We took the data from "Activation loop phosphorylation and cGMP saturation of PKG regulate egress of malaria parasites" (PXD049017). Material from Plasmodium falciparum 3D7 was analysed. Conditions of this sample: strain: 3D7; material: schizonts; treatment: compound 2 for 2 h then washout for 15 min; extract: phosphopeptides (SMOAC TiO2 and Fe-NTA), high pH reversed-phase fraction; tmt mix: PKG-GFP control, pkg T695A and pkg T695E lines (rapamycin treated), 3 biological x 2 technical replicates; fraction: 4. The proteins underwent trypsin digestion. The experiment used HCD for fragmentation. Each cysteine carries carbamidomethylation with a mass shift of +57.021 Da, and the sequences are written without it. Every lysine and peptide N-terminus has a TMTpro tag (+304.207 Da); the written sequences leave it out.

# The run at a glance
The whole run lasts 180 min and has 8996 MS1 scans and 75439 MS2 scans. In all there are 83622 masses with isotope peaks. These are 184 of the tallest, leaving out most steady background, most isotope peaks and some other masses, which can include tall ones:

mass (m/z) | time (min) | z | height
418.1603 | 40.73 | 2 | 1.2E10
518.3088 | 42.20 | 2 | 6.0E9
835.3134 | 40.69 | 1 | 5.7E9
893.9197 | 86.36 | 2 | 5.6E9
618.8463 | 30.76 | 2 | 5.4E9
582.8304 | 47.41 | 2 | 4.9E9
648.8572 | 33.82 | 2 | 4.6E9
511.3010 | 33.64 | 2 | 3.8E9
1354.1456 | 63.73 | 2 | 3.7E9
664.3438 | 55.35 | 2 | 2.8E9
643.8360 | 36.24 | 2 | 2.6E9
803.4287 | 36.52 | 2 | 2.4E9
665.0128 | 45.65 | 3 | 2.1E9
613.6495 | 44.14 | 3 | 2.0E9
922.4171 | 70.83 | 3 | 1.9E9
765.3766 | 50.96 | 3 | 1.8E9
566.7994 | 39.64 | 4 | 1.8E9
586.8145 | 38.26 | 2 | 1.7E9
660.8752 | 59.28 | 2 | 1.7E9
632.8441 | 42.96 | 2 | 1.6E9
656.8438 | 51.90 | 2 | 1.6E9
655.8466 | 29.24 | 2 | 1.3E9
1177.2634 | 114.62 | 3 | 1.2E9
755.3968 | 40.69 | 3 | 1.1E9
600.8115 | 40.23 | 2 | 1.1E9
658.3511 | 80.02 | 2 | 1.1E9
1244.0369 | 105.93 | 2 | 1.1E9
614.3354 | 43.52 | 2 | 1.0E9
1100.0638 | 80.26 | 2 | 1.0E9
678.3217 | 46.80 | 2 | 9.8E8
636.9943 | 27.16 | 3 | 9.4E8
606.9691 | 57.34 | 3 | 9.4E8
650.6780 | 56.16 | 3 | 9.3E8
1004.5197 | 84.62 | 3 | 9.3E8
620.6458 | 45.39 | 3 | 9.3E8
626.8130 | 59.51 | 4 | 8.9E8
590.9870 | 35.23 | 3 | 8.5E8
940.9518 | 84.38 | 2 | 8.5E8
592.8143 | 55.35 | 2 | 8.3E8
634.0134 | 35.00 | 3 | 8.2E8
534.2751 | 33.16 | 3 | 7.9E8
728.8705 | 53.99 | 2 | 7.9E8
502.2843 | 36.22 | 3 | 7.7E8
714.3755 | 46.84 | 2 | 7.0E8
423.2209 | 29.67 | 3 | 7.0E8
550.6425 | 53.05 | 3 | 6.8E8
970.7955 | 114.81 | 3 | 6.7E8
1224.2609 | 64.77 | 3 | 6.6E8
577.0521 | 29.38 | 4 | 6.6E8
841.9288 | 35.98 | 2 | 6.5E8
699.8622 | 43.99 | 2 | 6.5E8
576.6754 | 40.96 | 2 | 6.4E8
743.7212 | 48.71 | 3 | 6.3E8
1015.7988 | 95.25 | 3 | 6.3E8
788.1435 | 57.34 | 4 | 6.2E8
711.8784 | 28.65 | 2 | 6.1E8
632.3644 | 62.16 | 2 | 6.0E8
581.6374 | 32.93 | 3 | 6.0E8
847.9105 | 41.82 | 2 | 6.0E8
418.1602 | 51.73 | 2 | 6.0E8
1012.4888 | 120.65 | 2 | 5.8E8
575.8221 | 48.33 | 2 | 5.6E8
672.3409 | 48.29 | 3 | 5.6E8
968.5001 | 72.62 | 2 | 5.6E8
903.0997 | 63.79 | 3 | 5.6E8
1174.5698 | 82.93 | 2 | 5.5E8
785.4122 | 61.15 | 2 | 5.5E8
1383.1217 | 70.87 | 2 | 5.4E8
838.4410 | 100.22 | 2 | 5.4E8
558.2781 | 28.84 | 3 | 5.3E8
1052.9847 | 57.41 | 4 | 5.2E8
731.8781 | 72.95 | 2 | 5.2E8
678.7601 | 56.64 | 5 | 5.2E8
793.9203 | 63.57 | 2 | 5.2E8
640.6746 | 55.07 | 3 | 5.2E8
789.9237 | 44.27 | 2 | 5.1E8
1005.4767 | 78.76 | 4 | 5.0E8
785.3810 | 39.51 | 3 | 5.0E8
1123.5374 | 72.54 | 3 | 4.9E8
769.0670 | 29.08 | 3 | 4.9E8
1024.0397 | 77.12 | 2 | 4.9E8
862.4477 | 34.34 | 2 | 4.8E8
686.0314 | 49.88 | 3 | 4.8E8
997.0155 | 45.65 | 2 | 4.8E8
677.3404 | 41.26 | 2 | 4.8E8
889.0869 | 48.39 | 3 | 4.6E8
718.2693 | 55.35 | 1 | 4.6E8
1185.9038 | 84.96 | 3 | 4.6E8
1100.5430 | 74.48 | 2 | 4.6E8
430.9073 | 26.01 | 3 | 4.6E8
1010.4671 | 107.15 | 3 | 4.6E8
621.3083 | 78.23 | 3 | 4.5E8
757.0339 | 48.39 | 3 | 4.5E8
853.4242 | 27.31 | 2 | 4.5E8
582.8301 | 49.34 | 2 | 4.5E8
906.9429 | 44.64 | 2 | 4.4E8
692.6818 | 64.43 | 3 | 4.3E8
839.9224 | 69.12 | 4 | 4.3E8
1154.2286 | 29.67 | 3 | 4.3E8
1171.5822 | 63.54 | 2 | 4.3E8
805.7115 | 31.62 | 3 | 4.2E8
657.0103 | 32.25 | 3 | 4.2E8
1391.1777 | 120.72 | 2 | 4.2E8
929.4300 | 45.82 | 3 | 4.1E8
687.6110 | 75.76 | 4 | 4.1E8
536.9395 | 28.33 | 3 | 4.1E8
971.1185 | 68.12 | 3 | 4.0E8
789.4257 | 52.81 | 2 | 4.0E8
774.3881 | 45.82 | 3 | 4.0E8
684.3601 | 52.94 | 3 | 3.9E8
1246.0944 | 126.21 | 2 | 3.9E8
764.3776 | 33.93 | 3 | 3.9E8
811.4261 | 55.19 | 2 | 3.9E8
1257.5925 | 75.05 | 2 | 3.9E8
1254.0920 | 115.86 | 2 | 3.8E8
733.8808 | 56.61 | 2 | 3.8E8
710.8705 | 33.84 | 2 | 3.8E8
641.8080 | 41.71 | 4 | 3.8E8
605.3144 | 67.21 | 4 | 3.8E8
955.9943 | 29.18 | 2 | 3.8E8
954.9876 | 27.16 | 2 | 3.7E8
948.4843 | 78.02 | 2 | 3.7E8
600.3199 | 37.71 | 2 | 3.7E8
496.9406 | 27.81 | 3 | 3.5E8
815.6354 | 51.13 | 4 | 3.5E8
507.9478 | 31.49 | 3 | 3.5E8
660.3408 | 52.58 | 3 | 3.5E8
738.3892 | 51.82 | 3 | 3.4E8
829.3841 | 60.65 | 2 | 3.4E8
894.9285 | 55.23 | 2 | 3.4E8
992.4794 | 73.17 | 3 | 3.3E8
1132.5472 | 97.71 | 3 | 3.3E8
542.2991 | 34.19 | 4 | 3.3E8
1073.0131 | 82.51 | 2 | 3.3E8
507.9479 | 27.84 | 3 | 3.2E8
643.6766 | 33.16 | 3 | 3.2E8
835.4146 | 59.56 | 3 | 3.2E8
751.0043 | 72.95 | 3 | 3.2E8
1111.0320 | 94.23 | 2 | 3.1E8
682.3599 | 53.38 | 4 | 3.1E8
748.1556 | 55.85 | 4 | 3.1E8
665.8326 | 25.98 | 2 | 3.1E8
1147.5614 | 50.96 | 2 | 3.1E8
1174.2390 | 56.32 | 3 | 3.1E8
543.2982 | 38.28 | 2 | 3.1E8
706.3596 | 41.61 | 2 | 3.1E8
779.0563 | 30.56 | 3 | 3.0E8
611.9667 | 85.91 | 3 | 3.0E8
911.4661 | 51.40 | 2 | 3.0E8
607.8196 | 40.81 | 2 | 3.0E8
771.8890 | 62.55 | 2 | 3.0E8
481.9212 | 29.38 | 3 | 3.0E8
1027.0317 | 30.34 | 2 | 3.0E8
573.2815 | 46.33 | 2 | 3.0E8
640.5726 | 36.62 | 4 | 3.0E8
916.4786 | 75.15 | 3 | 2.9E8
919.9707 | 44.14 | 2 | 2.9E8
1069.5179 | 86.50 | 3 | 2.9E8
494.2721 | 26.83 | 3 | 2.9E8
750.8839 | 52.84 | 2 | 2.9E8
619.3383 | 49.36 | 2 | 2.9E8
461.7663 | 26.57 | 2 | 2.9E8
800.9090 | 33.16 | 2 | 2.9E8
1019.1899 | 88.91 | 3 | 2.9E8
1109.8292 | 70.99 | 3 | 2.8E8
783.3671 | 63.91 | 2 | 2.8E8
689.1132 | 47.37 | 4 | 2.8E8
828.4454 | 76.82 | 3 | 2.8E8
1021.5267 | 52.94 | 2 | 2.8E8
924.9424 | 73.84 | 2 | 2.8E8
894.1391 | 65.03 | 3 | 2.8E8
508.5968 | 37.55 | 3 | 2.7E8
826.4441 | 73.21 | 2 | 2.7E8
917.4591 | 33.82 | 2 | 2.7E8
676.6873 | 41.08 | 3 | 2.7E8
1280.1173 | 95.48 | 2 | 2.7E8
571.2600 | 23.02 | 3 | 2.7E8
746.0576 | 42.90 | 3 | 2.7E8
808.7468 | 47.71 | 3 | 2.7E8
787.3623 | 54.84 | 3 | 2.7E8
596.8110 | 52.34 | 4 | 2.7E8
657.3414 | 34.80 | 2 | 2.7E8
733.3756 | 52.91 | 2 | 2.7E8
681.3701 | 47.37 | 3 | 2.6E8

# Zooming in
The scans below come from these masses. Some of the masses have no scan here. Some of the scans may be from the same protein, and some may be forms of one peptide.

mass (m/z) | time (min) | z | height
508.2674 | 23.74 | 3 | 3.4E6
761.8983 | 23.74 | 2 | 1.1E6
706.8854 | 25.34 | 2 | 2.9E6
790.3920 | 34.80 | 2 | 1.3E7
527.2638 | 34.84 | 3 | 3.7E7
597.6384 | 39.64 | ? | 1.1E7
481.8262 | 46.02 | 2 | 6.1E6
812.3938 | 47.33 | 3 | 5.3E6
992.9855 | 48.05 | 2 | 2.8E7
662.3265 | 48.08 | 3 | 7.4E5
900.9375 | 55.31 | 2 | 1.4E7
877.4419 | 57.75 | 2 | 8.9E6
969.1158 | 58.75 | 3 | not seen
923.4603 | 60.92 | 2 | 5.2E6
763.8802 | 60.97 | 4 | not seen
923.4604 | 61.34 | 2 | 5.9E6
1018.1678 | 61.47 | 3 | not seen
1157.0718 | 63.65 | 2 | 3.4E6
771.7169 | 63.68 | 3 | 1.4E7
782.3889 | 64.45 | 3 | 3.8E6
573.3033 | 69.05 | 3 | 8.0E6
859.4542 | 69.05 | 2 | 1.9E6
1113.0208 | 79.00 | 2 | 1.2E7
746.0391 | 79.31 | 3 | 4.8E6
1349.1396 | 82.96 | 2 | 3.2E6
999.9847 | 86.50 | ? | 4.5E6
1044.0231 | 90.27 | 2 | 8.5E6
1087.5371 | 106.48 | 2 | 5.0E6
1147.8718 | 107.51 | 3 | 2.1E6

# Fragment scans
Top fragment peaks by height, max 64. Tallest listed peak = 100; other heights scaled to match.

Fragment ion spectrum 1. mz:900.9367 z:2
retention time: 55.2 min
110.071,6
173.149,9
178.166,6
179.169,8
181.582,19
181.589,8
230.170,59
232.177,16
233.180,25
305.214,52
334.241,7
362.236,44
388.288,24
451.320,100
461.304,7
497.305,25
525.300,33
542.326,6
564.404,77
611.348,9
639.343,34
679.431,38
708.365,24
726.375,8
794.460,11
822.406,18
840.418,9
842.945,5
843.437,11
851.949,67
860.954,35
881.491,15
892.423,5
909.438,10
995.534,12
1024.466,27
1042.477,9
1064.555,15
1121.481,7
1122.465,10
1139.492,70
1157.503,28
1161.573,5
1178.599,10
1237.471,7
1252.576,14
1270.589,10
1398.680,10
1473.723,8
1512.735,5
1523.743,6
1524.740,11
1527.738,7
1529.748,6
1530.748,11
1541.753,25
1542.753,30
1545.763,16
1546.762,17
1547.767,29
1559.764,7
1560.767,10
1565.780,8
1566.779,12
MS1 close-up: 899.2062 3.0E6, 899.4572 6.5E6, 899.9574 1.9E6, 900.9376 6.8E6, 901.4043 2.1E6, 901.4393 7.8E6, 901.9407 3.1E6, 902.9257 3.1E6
Best hit: GYNS(ph)NSDDIK - likely, 65% or GYNSNS(ph)DDIK - long shot, 30%
Source protein: Putative E3 ubiquitin-protein ligase protein PFF1365c (PFF1365c, C6KTB7)
Identified fragments (top candidate):
451.320,y1
564.404,y2
679.431,y3
794.460,y4
881.491,y5
995.534,y6
362.236,b1
525.300,b2
639.343,b3
1237.471,b8
1064.555,y7-H3PO4
1178.599,y8-H3PO4
708.365,b4-H3PO4
822.406,b5-H3PO4
909.438,b6-H3PO4
1024.466,b7-H3PO4
1139.492,b8-H3PO4
1252.576,b9-H3PO4
334.241,a1
497.305,a2
611.348,a3
851.949,precursor-H3PO4++
892.423,precursor-NH3++
305.214,whole tag

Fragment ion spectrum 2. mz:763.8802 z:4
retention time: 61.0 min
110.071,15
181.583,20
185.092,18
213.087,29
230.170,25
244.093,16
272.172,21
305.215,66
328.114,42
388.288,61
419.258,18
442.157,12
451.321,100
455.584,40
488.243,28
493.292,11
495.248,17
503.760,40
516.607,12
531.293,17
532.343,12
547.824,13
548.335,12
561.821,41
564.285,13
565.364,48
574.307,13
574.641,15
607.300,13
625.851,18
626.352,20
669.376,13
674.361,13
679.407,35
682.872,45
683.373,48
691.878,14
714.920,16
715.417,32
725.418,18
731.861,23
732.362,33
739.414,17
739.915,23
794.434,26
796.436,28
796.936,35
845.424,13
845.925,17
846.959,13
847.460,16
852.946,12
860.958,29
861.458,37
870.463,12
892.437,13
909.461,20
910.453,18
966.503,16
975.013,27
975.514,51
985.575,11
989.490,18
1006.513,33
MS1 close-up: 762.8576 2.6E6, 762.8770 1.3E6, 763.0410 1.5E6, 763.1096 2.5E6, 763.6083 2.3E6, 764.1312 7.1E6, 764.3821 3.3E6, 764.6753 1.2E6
Best hit: NLVRES(ph)HQNINEIDPDDNNK - near certain, 99%
Source protein: Putative E3 ubiquitin-protein ligase protein PFF1365c (PFF1365c, C6KTB7)
Identified fragments:
451.321,y1
565.364,y2
679.407,y3
794.434,y4
909.461,y5
1006.513,y6
503.760,y6++
419.258,b1
532.343,b2
731.861,b9++
488.243,b9+++
845.424,b11++
548.335,y2-NH3
892.437,y5-NH3
989.490,y6-NH3
495.248,y6-NH3++
985.575,b6-H3PO4
493.292,b6-H3PO4++
561.821,b7-H3PO4++
625.851,b8-H3PO4++
682.872,b9-H3PO4++
739.414,b10-H3PO4++
796.436,b11-H3PO4++
860.958,b12-H3PO4++
975.013,b14-H3PO4++
185.092,DP-CO internal
213.087,DP internal
244.093,NE internal
328.114,DPD internal
442.157,PDDN internal
110.071,Imm-H
305.215,whole tag
626.352,b8-H3PO4++ M+1
683.373,b9-H3PO4++ M+1
732.362,b9++ M+1
739.915,b10-H3PO4++ M+1
796.936,b11-H3PO4++ M+1
845.925,b11++ M+1
861.458,b12-H3PO4++ M+1
975.514,b14-H3PO4++ M+1

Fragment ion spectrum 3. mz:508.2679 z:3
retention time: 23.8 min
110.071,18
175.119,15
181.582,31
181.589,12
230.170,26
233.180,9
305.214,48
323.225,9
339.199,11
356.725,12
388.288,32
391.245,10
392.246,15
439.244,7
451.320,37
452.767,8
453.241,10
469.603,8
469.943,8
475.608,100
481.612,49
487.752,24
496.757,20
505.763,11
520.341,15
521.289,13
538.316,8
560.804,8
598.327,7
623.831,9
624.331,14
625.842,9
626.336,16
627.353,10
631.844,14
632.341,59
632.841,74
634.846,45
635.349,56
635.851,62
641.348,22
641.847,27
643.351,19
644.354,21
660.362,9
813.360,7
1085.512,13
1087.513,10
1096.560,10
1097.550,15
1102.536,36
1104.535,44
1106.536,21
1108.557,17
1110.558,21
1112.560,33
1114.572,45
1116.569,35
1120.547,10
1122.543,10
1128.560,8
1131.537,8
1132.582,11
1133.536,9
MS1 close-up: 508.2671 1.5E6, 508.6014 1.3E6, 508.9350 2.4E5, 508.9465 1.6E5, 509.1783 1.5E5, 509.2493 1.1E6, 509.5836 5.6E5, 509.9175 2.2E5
Best hit: SERNNS(ph)K - near certain, 99%
Source protein: Putative E3 ubiquitin-protein ligase protein PFF1365c (PFF1365c, C6KTB7)
Identified fragments:
451.320,y1
1131.537,y6
392.246,b1
521.289,b2
339.199,b3++
453.241,b5++
520.341,y2-H3PO4
452.767,y5-H3PO4++
660.362,b3-NH3
487.752,b6-H3PO4++
475.608,precursor-H3PO4+++
305.214,whole tag

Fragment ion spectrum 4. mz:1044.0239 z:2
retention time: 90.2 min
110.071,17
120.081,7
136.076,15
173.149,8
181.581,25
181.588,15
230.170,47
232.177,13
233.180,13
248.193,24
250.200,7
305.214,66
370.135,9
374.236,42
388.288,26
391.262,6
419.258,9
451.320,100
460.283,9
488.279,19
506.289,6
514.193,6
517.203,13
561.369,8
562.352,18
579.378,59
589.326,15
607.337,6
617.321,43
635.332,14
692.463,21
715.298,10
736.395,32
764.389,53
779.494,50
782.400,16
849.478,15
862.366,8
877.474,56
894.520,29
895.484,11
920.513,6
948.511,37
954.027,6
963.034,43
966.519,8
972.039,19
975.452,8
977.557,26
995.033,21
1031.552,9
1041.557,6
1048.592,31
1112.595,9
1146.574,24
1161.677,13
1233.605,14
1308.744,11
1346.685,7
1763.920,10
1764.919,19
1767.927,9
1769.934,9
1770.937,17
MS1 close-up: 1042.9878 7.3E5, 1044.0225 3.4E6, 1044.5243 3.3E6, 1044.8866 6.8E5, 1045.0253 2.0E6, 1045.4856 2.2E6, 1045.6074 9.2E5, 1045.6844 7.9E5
Best hit: S(ph)NEFLAM(ox)DSIQK - near certain, 99%
Source protein: Putative E3 ubiquitin-protein ligase protein PFF1365c (PFF1365c, C6KTB7)
Identified fragments:
451.320,y1
579.378,y2
692.463,y3
779.494,y4
894.520,y5
1041.557,y6
1112.595,y7
715.298,b3
862.366,b4
975.452,b5
561.369,y2-H2O
562.352,y2-NH3
977.557,y6-CH4SO
1048.592,y7-CH4SO
1161.677,y8-CH4SO
1308.744,y9-CH4SO
488.279,b2-H3PO4
617.321,b3-H3PO4
764.389,b4-H3PO4
877.474,b5-H3PO4
948.511,b6-H3PO4
995.033,precursor-H3PO4++
120.081,Imm-F
305.214,whole tag

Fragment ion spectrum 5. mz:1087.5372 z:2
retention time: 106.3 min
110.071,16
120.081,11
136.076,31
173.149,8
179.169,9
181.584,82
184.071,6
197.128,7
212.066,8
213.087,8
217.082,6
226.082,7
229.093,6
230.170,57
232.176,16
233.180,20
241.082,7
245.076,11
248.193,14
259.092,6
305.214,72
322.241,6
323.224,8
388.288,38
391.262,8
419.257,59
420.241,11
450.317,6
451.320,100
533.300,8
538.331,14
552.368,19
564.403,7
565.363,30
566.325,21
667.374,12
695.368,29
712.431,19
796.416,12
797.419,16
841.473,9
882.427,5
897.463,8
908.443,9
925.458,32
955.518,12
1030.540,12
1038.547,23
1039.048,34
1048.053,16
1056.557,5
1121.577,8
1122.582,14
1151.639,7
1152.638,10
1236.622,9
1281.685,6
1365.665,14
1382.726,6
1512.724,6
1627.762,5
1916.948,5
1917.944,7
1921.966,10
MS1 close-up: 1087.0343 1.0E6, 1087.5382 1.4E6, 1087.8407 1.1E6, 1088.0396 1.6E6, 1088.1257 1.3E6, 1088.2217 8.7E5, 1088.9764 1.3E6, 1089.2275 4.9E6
Best hit: NFETELT(ph)NEFNK - near certain, 99%
Source protein: Putative E3 ubiquitin-protein ligase protein PFF1365c (PFF1365c, C6KTB7)
Identified fragments:
451.320,y1
565.363,y2
712.431,y3
841.473,y4
955.518,y5
419.257,b1
566.325,b2
695.368,b3
796.416,b4
925.458,b5
1038.547,b6
1151.639,y7-H3PO4
1121.577,b7-H3PO4
391.262,a1
538.331,a2
667.374,a3
897.463,a5
120.081,Imm-F
305.214,whole tag
1152.638,y7-H3PO4 M+1

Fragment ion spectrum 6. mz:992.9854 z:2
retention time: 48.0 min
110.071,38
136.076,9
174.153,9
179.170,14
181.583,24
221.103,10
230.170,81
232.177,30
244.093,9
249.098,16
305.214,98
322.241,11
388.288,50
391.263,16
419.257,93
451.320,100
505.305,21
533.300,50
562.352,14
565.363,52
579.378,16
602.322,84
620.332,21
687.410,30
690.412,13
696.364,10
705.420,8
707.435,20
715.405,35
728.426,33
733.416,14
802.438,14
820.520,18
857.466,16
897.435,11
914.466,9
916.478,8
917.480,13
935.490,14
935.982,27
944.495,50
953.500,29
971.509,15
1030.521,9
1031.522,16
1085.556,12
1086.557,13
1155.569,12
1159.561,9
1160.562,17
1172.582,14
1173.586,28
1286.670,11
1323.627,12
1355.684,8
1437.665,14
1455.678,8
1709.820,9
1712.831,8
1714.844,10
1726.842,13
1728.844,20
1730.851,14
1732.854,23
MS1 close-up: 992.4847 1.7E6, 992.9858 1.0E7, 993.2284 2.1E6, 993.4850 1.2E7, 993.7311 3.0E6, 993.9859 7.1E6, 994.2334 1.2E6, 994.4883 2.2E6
Best hit: NNSIS(ph)NNEYNK - very likely, 90% or NNS(ph)ISNNEYNK - long shot, 10%
Source protein: Putative E3 ubiquitin-protein ligase protein PFF1365c (PFF1365c, C6KTB7)
Identified fragments (top candidate):
451.320,y1
565.363,y2
728.426,y3
857.466,y4
971.509,y5
1085.556,y6
419.257,b1
533.300,b2
620.332,b3
733.416,b4
953.500,y5-H2O
602.322,b3-H2O
715.405,b4-H2O
802.438,b5-H3PO4
916.478,b6-H3PO4
1030.521,b7-H3PO4
1159.561,b8-H3PO4
391.263,a1
505.305,a2
705.420,a4
244.093,NE internal
136.076,Imm-Y
305.214,whole tag
1086.557,y6 M+1

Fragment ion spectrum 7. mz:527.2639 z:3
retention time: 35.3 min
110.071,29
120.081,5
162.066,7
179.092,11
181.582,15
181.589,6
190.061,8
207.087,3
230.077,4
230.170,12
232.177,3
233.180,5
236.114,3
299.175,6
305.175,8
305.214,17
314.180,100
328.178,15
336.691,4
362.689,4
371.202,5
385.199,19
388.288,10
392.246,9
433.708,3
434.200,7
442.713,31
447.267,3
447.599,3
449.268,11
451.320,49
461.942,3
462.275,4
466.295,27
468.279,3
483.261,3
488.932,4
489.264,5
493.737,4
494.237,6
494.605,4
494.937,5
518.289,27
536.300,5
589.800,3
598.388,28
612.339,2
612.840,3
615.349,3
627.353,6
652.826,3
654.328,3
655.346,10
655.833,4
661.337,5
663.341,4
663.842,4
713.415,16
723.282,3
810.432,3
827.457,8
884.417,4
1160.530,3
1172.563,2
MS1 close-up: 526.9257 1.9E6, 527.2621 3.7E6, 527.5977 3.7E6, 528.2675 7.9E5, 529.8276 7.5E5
Best hit: SGS(ph)HNDFK - near certain, 99%
Source protein: Putative E3 ubiquitin-protein ligase protein PFF1365c (PFF1365c, C6KTB7)
Identified fragments:
451.320,y1
598.388,y2
713.415,y3
827.457,y4
392.246,b1
449.268,b2
810.432,y4-NH3
518.289,b3-H3PO4
655.346,b4-H3PO4
328.178,b4-H3PO4++
385.199,b5-H3PO4++
884.417,b6-H3PO4
442.713,b6-H3PO4++
494.605,precursor-H3PO4+++
230.077,ND internal
110.071,Imm-H
120.081,Imm-F
305.214,whole tag
494.937,precursor-H3PO4+++ M+1

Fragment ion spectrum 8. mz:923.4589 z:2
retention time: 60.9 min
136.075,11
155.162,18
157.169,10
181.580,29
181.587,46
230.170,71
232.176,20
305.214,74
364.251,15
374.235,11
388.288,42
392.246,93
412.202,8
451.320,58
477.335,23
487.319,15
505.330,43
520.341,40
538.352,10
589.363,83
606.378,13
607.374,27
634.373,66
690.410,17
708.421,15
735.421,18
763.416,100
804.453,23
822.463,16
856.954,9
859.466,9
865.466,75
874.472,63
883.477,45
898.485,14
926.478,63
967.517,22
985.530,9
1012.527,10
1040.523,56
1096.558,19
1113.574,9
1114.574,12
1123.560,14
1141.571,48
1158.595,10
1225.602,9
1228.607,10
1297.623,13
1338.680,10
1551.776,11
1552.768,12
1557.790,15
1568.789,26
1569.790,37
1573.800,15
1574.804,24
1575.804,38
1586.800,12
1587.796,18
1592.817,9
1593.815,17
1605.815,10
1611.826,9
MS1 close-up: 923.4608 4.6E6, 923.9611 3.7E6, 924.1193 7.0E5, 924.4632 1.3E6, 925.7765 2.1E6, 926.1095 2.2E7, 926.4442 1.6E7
Best hit: SIEEYNTSS(ph)K - very likely, 95%
Source protein: Putative E3 ubiquitin-protein ligase protein PFF1365c (PFF1365c, C6KTB7)
Identified fragments:
451.320,y1
392.246,b1
505.330,b2
634.373,b3
763.416,b4
926.478,b5
1040.523,b6
1141.571,b7
1228.607,b8
520.341,y2-H3PO4
607.374,y3-H3PO4
708.421,y4-H3PO4
822.463,y5-H3PO4
985.530,y6-H3PO4
1114.574,y7-H3PO4
487.319,b2-H2O
1123.560,b7-H2O
1297.623,b9-H3PO4
364.251,a1
477.335,a2
606.378,a3
735.421,a4
898.485,a5
1012.527,a6
1113.574,a7
874.472,precursor-H3PO4++
136.075,Imm-Y
305.214,whole tag

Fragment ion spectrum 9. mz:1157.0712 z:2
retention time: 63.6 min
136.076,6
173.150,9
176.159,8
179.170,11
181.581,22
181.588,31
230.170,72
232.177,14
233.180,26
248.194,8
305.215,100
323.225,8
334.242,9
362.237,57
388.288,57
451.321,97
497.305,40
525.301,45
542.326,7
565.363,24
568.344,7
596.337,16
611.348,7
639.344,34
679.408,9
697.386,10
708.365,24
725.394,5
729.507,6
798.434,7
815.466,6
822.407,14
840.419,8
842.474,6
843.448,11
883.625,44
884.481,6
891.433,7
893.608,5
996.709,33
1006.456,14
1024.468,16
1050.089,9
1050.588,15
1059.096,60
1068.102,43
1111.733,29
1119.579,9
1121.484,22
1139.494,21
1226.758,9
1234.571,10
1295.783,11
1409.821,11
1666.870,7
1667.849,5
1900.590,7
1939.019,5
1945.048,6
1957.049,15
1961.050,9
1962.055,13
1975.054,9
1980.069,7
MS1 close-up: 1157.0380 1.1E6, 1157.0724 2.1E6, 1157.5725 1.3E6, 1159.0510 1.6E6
Best hit: GYNS(ph)NS(ph)DDIKK - near certain, 99%
Source protein: Putative E3 ubiquitin-protein ligase protein PFF1365c (PFF1365c, C6KTB7)
Identified fragments:
451.321,y1
883.625,y2
996.709,y3
1111.733,y4
1226.758,y5
697.386,y6++
362.237,b1
525.301,b2
639.344,b3
1295.783,y6-H3PO4
1409.821,y7-H3PO4
708.365,b4-H3PO4
822.407,b5-H3PO4
334.242,a1
497.305,a2
611.348,a3
136.076,Imm-Y
305.215,whole tag

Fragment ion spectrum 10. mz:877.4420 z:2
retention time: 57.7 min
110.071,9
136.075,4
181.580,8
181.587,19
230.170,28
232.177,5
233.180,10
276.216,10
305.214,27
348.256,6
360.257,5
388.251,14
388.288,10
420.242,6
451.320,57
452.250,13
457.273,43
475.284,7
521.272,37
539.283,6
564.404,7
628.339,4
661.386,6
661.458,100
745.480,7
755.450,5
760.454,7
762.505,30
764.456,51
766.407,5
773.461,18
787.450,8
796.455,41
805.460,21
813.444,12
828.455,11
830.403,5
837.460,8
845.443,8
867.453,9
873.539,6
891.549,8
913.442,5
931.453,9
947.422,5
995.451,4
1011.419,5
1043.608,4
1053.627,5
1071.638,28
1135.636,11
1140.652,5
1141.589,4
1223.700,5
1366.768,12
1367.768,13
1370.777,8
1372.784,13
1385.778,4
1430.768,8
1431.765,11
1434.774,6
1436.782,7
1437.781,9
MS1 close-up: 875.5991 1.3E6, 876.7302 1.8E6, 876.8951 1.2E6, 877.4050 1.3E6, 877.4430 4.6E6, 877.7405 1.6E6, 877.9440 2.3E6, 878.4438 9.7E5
Best hit: M(ox)S(ph)PM(ox)ETPLK - near certain, 99%
Source protein: Putative E3 ubiquitin-protein ligase protein PFF1365c (PFF1365c, C6KTB7)
Identified fragments:
451.320,y1
564.404,y2
661.458,y3
762.505,y4
891.549,y5
1135.636,y7
452.250,b1
745.480,y4-NH3
873.539,y5-H2O
1071.638,y7-CH4SO
521.272,b2-H3PO4
995.451,b6-H3PO4
828.455,precursor-H3PO4++
845.443,precursor-CH4SO++
305.214,whole tag

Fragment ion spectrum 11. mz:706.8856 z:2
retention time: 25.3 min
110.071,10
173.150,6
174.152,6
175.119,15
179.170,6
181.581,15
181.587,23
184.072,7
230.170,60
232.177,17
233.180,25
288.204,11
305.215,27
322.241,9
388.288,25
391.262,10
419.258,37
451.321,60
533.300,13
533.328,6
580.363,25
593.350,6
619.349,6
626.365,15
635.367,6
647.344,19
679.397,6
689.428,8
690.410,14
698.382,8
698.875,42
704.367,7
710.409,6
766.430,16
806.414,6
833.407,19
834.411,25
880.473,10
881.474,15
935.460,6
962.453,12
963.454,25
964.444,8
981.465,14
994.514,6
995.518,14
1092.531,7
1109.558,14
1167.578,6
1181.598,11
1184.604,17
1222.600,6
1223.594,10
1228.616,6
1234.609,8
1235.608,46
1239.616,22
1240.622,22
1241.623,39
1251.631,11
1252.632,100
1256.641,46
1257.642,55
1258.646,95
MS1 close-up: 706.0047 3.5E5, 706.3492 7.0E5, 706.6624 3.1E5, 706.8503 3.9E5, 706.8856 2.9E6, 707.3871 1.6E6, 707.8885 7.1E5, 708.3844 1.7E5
Best hit: NNNGEEK - very likely, 85%
Source protein: Putative E3 ubiquitin-protein ligase protein PFF1365c (PFF1365c, C6KTB7)
Identified fragments:
451.321,y1
580.363,y2
766.430,y4
880.473,y5
994.514,y6
419.258,b1
533.300,b2
647.344,b3
704.367,b4
833.407,b5
962.453,b6
391.262,a1
619.349,a3
305.215,whole tag

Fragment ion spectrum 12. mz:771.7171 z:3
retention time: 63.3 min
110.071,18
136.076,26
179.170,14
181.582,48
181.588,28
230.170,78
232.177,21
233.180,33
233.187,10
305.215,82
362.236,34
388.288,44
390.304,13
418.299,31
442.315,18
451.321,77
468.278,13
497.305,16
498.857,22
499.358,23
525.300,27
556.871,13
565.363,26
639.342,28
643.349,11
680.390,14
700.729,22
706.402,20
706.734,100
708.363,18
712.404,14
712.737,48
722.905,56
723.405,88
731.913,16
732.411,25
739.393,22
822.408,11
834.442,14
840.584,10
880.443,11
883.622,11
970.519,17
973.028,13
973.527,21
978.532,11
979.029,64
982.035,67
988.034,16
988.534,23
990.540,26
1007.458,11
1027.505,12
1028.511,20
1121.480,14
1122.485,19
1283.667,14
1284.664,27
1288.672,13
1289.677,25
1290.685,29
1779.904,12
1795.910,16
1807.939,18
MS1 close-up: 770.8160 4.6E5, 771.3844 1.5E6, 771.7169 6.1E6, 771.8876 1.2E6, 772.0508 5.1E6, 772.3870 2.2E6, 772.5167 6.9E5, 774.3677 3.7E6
Same neutral mass as scan 9, at another charge and at about the same time. Recurring here: scan 9's b1, b2, b3, y1 and y2.
Best hit: GYNS(ph)NS(ph)DDIKK - near certain, 99%
Source protein: Putative E3 ubiquitin-protein ligase protein PFF1365c (PFF1365c, C6KTB7)
Identified fragments:
451.321,y1
883.622,y2
442.315,y2++
498.857,y3++
362.236,b1
525.300,b2
639.342,b3
708.363,b4-H3PO4
822.408,b5-H3PO4
497.305,a2
136.076,Imm-Y
305.215,whole tag
499.358,y3++ M+1

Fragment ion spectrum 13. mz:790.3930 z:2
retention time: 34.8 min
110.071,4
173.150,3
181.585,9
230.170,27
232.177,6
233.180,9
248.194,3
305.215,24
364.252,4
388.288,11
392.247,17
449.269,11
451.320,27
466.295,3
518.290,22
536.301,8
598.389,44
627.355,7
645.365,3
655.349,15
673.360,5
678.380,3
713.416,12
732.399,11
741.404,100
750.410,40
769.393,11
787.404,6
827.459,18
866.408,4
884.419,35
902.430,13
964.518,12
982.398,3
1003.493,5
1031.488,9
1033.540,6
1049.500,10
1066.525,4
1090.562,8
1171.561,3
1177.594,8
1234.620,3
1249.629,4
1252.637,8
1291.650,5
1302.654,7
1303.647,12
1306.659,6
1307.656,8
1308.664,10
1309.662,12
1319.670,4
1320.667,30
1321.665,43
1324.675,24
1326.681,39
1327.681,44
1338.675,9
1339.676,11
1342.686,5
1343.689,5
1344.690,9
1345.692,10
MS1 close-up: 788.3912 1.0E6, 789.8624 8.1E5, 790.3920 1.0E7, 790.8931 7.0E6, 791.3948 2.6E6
The same neutral mass as scan 7, at another charge. Shared peaks include that scan's b1, b2, y1, y2, y3 and y4.
Best hit: SGS(ph)HNDFK - near certain, 99%
Source protein: Putative E3 ubiquitin-protein ligase protein PFF1365c (PFF1365c, C6KTB7)
Identified fragments:
451.320,y1
598.389,y2
713.416,y3
827.459,y4
964.518,y5
392.247,b1
449.269,b2
982.398,b6
1033.540,y6-H3PO4
1090.562,y7-H3PO4
518.290,b3-H3PO4
655.349,b4-H3PO4
769.393,b5-H3PO4
884.419,b6-H3PO4
1031.488,b7-H3PO4
364.252,a1
741.404,precursor-H3PO4++
110.071,Imm-H
305.215,whole tag

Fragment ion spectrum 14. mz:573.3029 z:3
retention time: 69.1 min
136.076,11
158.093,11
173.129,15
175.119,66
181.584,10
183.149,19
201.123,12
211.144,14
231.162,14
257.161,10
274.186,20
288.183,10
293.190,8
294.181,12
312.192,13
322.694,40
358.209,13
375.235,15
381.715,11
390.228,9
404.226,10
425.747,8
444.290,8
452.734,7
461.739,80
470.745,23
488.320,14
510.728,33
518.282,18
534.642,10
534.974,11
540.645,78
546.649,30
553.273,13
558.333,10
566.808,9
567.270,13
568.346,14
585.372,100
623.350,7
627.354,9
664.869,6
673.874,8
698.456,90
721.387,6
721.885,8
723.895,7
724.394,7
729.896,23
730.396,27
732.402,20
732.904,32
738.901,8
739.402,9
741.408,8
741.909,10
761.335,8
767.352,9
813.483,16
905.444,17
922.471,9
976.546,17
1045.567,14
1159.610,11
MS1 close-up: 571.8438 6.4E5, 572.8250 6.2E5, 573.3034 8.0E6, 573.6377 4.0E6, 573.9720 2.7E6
Best hit: RNS(ph)YDIPITVR - near certain, 99%
Source protein: Putative E3 ubiquitin-protein ligase protein PFF1365c (PFF1365c, C6KTB7)
Identified fragments:
175.119,y1
274.186,y2
375.235,y3
488.320,y4
585.372,y5
293.190,y5++
698.456,y6
813.483,y7
976.546,y8
231.162,b1++
288.183,b2++
510.728,b5++
567.270,b6++
158.093,y1-NH3
257.161,y2-NH3
358.209,y3-NH3
568.346,y5-NH3
1045.567,y9-H3PO4
1159.610,y10-H3PO4
558.333,b2-NH3
322.694,b3-H3PO4++
404.226,b4-H3PO4++
922.471,b5-H3PO4
461.739,b5-H3PO4++
518.282,b6-H3PO4++
566.808,b7-H3PO4++
623.350,b8-H3PO4++
673.874,b9-H3PO4++
540.645,precursor-H3PO4+++
173.129,TV-CO internal
183.149,IP-CO internal
201.123,TV internal
211.144,IP internal
294.181,PIT-H2O internal
312.192,PIT internal
136.076,Imm-Y

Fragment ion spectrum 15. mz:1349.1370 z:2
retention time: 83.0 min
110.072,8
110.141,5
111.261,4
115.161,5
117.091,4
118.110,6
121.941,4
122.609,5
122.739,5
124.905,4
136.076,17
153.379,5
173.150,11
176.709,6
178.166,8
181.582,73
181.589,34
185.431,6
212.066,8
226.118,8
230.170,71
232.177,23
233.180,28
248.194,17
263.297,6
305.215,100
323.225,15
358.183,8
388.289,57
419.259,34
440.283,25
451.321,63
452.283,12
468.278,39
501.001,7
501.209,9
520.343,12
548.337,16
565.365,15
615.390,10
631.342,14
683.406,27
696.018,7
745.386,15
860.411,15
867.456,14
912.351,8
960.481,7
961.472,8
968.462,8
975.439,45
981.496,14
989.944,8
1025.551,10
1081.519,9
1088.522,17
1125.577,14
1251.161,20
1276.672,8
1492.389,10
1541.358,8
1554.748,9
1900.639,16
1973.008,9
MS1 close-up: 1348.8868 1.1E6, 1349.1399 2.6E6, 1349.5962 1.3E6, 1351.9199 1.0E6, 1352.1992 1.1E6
Best hit: YYNDDLKNS(ph)DYS(ph)K - near certain, 99%
Source protein: Putative E3 ubiquitin-protein ligase protein PFF1365c (PFF1365c, C6KTB7)
Identified fragments:
451.321,y1
468.278,b1
631.342,b2
745.386,b3
860.411,b4
975.439,b5
1088.522,b6
520.343,y2-H3PO4
683.406,y3-H3PO4
440.283,a1
136.076,Imm-Y
305.215,whole tag

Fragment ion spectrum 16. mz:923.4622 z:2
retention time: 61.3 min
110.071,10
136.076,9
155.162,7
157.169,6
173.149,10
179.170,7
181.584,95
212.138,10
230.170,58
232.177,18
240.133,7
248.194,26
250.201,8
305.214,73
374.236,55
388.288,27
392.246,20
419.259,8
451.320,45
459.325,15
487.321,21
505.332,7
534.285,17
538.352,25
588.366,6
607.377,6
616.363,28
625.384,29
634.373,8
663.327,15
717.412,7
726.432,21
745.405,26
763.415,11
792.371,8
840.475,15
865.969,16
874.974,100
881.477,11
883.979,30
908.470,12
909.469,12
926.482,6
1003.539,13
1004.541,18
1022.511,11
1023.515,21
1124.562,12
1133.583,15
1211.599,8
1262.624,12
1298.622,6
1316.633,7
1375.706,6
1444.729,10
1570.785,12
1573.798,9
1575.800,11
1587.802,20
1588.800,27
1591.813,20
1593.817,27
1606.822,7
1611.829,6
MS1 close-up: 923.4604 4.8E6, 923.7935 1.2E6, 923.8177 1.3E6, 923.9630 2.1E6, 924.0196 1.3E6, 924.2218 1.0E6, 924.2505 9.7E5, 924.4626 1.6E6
Best hit: S(ph)IEEYNTSSK - near certain, 99%
Source protein: Putative E3 ubiquitin-protein ligase protein PFF1365c (PFF1365c, C6KTB7)
Identified fragments:
451.320,y1
538.352,y2
625.384,y3
726.432,y4
840.475,y5
1003.539,y6
607.377,y3-H2O
487.321,b2-H3PO4
616.363,b3-H3PO4
745.405,b4-H3PO4
908.470,b5-H3PO4
1022.511,b6-H3PO4
136.076,Imm-Y
305.214,whole tag
909.469,b5-H3PO4 M+1

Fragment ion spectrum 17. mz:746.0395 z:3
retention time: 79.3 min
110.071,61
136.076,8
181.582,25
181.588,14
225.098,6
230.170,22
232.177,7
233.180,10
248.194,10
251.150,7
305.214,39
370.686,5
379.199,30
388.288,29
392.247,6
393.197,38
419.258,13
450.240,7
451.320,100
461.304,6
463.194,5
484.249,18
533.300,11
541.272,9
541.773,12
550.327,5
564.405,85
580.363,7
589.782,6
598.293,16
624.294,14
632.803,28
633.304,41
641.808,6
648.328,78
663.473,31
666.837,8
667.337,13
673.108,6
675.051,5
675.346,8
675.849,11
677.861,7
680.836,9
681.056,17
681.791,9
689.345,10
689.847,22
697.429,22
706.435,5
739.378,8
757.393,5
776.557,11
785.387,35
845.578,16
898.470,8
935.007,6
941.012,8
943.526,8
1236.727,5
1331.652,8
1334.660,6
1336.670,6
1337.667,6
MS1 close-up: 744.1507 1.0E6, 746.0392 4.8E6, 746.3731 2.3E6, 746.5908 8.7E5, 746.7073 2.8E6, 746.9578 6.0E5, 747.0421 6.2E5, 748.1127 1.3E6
Best hit: NNDHLS(ph)NNS(ph)LVLK - near certain, 99%
Source protein: Putative E3 ubiquitin-protein ligase protein PFF1365c (PFF1365c, C6KTB7)
Identified fragments:
451.320,y1
564.405,y2
663.473,y3
776.557,y4
419.258,b1
533.300,b2
648.328,b3
785.387,b4
393.197,b4++
898.470,b5
845.578,y5-H3PO4
484.249,b6-H3PO4++
541.272,b7-H3PO4++
598.293,b8-H3PO4++
681.791,b9-H3PO4++
757.393,a4
251.150,HL internal
110.071,Imm-H
305.214,whole tag
541.773,b7-H3PO4++ M+1

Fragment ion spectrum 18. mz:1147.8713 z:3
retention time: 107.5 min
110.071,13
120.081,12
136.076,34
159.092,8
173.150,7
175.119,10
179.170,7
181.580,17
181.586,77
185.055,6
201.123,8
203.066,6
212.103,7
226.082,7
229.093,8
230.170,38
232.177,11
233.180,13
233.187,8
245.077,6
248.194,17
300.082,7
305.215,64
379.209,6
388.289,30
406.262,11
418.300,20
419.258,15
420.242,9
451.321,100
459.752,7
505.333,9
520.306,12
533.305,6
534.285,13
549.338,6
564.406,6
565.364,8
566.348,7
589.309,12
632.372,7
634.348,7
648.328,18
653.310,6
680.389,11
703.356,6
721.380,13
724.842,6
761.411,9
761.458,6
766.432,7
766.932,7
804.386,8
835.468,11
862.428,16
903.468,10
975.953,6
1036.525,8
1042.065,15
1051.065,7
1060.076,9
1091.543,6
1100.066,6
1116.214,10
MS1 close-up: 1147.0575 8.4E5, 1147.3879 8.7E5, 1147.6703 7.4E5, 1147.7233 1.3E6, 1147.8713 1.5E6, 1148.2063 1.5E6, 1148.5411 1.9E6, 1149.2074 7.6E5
Best hit: TNNSLSDDNNYSSDELEEFY(ph)LRK - toss-up, 45% or TNNSLSDDNNYS(ph)SDELEEFYLRK - long shot, 15% or TNNSLSDDNNYSS(ph)DELEEFYLRK - long shot, 10% or TNNSLSDDNNY(ph)SSDELEEFYLRK - long shot, 10%
Source protein: Putative E3 ubiquitin-protein ligase protein PFF1365c (PFF1365c, C6KTB7)
Identified fragments (top candidate):
451.321,y1
406.262,b1
520.306,b2
634.348,b3
721.380,b4
1036.525,b7
120.081,Imm-F
136.076,Imm-Y
305.215,whole tag

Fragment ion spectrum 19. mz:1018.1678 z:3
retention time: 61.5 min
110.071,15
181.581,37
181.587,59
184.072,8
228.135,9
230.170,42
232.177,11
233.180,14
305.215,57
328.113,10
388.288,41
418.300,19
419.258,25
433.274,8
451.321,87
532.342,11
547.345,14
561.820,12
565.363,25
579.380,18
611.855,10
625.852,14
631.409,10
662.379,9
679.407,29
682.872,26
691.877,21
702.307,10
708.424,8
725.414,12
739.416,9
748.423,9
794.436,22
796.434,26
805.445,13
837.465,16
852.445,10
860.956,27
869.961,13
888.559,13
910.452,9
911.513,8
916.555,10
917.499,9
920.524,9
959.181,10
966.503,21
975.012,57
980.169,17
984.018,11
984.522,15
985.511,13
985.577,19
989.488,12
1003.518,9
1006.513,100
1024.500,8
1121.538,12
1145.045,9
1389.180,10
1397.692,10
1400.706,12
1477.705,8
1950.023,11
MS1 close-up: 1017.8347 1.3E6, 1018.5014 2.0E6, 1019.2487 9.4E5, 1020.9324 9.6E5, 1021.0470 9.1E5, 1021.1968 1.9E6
The same neutral mass as scan 2, at another charge. Shared peaks include scan 2's b1, b2, y1, y2, y3, y4 and y6.
Best hit: NLVRES(ph)HQNINEIDPDDNNK - near certain, 99%
Source protein: Putative E3 ubiquitin-protein ligase protein PFF1365c (PFF1365c, C6KTB7)
Identified fragments:
451.321,y1
565.363,y2
679.407,y3
794.436,y4
1006.513,y6
1121.538,y7
1477.705,y10
419.258,b1
532.342,b2
631.409,b3
916.555,b5
662.379,y3-NH3
989.488,y6-NH3
985.577,b6-H3PO4
561.820,b7-H3PO4++
625.852,b8-H3PO4++
682.872,b9-H3PO4++
739.416,b10-H3PO4++
796.434,b11-H3PO4++
860.956,b12-H3PO4++
917.499,b13-H3PO4++
975.012,b14-H3PO4++
888.559,a5
985.511,precursor-H3PO4+++
228.135,NI internal
328.113,DPD internal
110.071,Imm-H
305.215,whole tag

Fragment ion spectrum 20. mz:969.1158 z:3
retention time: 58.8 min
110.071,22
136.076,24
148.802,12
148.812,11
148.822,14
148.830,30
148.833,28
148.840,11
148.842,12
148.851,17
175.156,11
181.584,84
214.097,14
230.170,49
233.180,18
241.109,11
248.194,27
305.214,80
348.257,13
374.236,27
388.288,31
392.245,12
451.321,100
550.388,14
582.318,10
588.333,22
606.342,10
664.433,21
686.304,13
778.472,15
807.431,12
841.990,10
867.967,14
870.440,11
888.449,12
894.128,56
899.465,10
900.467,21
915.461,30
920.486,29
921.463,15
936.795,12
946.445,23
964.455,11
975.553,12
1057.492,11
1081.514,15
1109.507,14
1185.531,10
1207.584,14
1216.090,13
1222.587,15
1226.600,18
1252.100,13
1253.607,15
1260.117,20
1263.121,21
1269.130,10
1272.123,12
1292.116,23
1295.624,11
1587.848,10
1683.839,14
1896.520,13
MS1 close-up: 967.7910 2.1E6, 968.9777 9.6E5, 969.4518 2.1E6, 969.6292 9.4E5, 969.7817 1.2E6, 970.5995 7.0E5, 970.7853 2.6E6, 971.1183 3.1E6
Best hit: S(ph)VDENDYIM(ox)RNENM(ox)NNVK - very likely, 90%
Source protein: Putative E3 ubiquitin-protein ligase protein PFF1365c (PFF1365c, C6KTB7)
Identified fragments:
451.321,y1
550.388,y2
664.433,y3
778.472,y4
686.304,b3
975.553,y6-CH4SO
588.333,b3-H3PO4
946.445,b6-H3PO4
1109.507,b7-H3PO4
1222.587,b8-H3PO4
136.076,Imm-Y
305.214,whole tag

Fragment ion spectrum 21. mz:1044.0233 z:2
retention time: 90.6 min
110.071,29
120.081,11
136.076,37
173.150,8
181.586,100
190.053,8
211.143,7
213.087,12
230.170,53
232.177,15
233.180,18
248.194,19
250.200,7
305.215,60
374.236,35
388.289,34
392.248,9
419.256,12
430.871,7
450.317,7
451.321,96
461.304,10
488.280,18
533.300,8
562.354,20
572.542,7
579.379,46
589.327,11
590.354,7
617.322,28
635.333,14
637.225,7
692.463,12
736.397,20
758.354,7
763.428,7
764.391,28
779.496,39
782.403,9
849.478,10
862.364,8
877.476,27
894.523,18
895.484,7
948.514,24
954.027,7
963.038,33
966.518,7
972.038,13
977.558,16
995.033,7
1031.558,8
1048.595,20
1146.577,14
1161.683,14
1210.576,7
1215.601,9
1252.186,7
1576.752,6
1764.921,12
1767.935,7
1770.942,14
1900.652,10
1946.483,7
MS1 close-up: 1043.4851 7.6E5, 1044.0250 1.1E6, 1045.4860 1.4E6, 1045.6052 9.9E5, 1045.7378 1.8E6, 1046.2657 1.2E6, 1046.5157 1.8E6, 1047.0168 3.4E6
The same precursor as scan 4 and at about the same time. The peaks in common include scan 4's b4, y1, y2, y3, y4 and y5.
Best hit: S(ph)NEFLAM(ox)DSIQK - near certain, 99%
Source protein: Putative E3 ubiquitin-protein ligase protein PFF1365c (PFF1365c, C6KTB7)
Identified fragments:
451.321,y1
579.379,y2
692.463,y3
779.496,y4
894.523,y5
862.364,b4
562.354,y2-NH3
977.558,y6-CH4SO
1048.595,y7-CH4SO
1161.683,y8-CH4SO
488.280,b2-H3PO4
617.322,b3-H3PO4
764.391,b4-H3PO4
877.476,b5-H3PO4
948.514,b6-H3PO4
1210.576,b8-H3PO4
995.033,precursor-H3PO4++
120.081,Imm-F
305.215,whole tag

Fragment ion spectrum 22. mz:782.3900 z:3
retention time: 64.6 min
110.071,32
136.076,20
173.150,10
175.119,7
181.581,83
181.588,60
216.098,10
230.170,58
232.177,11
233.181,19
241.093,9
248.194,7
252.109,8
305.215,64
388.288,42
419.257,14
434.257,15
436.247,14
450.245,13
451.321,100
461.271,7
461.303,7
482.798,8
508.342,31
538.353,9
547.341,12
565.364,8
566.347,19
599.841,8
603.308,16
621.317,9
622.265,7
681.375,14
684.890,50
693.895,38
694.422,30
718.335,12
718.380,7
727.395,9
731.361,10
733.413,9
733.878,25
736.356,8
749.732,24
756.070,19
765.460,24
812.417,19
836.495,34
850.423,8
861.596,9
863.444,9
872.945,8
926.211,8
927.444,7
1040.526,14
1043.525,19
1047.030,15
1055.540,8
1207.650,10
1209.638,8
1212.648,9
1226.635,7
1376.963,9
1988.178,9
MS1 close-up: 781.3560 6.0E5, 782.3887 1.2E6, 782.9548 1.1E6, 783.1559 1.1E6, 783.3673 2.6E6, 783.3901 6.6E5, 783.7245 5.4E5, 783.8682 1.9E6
Best hit: NS(ph)DDGKIDMDDK - near certain, 99%
Source protein: Putative E3 ubiquitin-protein ligase protein PFF1365c (PFF1365c, C6KTB7)
Identified fragments:
451.321,y1
566.347,y2
681.375,y3
812.417,y4
927.444,y5
1040.526,y6
419.257,b1
603.308,b3-H3PO4
718.335,b4-H3PO4
1207.650,b6-H3PO4
749.732,precursor-H3PO4+++
305.215,whole tag

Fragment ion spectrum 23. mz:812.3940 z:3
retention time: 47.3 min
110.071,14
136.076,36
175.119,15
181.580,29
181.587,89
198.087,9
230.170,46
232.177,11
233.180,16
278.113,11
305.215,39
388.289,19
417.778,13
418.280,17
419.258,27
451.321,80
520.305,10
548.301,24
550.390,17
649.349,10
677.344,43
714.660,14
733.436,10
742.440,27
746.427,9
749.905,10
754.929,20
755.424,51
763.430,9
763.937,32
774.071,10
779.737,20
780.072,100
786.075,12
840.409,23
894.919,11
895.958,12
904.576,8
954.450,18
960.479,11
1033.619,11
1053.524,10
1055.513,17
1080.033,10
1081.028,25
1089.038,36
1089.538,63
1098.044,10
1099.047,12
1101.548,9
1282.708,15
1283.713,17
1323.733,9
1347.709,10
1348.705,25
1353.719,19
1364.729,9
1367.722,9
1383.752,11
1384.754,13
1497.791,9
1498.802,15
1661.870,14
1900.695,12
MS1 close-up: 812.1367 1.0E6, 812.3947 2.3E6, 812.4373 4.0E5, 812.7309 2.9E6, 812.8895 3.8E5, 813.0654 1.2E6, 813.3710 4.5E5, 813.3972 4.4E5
Best hit: NEEYNTSYES(ph)QRVK - very likely, 90% or NEEYNTS(ph)YESQRVK - long shot, 10%
Source protein: Putative E3 ubiquitin-protein ligase protein PFF1365c (PFF1365c, C6KTB7)
Identified fragments (top candidate):
451.321,y1
550.390,y2
417.778,y4++
419.258,b1
548.301,b2
677.344,b3
840.409,b4
954.450,b5
1282.708,y8-H3PO4
1383.752,y9-H3PO4
1497.791,y10-H3PO4
520.305,a2
649.349,a3
779.737,precursor-H3PO4+++
136.076,Imm-Y
305.215,whole tag
1283.713,y8-H3PO4 M+1
1384.754,y9-H3PO4 M+1
1498.802,y10-H3PO4 M+1

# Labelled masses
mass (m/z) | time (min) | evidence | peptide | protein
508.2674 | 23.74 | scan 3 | SERNNS(ph)K | PFF1365c
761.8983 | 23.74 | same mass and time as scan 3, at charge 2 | SERNNS(ph)K | PFF1365c
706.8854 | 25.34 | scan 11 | NNNGEEK | PFF1365c
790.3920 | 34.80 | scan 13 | SGS(ph)HNDFK | PFF1365c
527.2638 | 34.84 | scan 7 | SGS(ph)HNDFK | PFF1365c
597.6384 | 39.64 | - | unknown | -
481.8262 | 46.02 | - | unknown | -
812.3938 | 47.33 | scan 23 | NEEYNTSYES(ph)QRVK (site uncertain) | PFF1365c
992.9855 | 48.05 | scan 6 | NNSIS(ph)NNEYNK (site uncertain) | PFF1365c
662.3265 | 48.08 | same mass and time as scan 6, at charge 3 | NNSIS(ph)NNEYNK (site uncertain) | PFF1365c
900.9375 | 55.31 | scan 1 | GYNS(ph)NSDDIK (site uncertain) | PFF1365c
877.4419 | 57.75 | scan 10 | M(ox)S(ph)PM(ox)ETPLK | PFF1365c
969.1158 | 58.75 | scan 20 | S(ph)VDENDYIM(ox)RNENM(ox)NNVK | PFF1365c
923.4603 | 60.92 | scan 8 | SIEEYNTSS(ph)K | PFF1365c
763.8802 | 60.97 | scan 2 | NLVRES(ph)HQNINEIDPDDNNK | PFF1365c
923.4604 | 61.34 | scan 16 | S(ph)IEEYNTSSK | PFF1365c
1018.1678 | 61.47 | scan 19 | NLVRES(ph)HQNINEIDPDDNNK | PFF1365c
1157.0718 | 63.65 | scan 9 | GYNS(ph)NS(ph)DDIKK | PFF1365c
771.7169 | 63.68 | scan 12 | GYNS(ph)NS(ph)DDIKK | PFF1365c
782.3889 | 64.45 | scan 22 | NS(ph)DDGKIDMDDK | PFF1365c
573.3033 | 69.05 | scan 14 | RNS(ph)YDIPITVR | PFF1365c
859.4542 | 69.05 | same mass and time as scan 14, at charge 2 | RNS(ph)YDIPITVR | PFF1365c
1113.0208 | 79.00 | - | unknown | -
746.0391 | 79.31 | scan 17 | NNDHLS(ph)NNS(ph)LVLK | PFF1365c
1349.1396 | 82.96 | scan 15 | YYNDDLKNS(ph)DYS(ph)K | PFF1365c
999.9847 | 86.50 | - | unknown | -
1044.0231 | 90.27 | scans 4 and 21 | S(ph)NEFLAM(ox)DSIQK | PFF1365c
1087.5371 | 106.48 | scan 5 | NFETELT(ph)NEFNK | PFF1365c
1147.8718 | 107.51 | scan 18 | TNNSLSDDNNYSSDELEEFY(ph)LRK (site uncertain) | PFF1365c

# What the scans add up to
- Scans 1, 2, 3, 4, 5, 6, 7, 8, 9, 10, 11, 12, 13, 14, 15, 16, 17, 18, 19, 20, 21, 22 and 23: 18 peptides of Putative E3 ubiquitin-protein ligase protein PFF1365c (PFF1365c, C6KTB7). These scans cover residues 174-187, 539-550, 1269-1275, 1528-1538, 1661-1683, 2080-2086, 2239-2248, 2277-2304, 2368-2379, 2425-2435, 2584-2596, 2654-2671, 2864-2874, 2907-2918, 2920-2932 and 3277-3285 of its 10287 residues.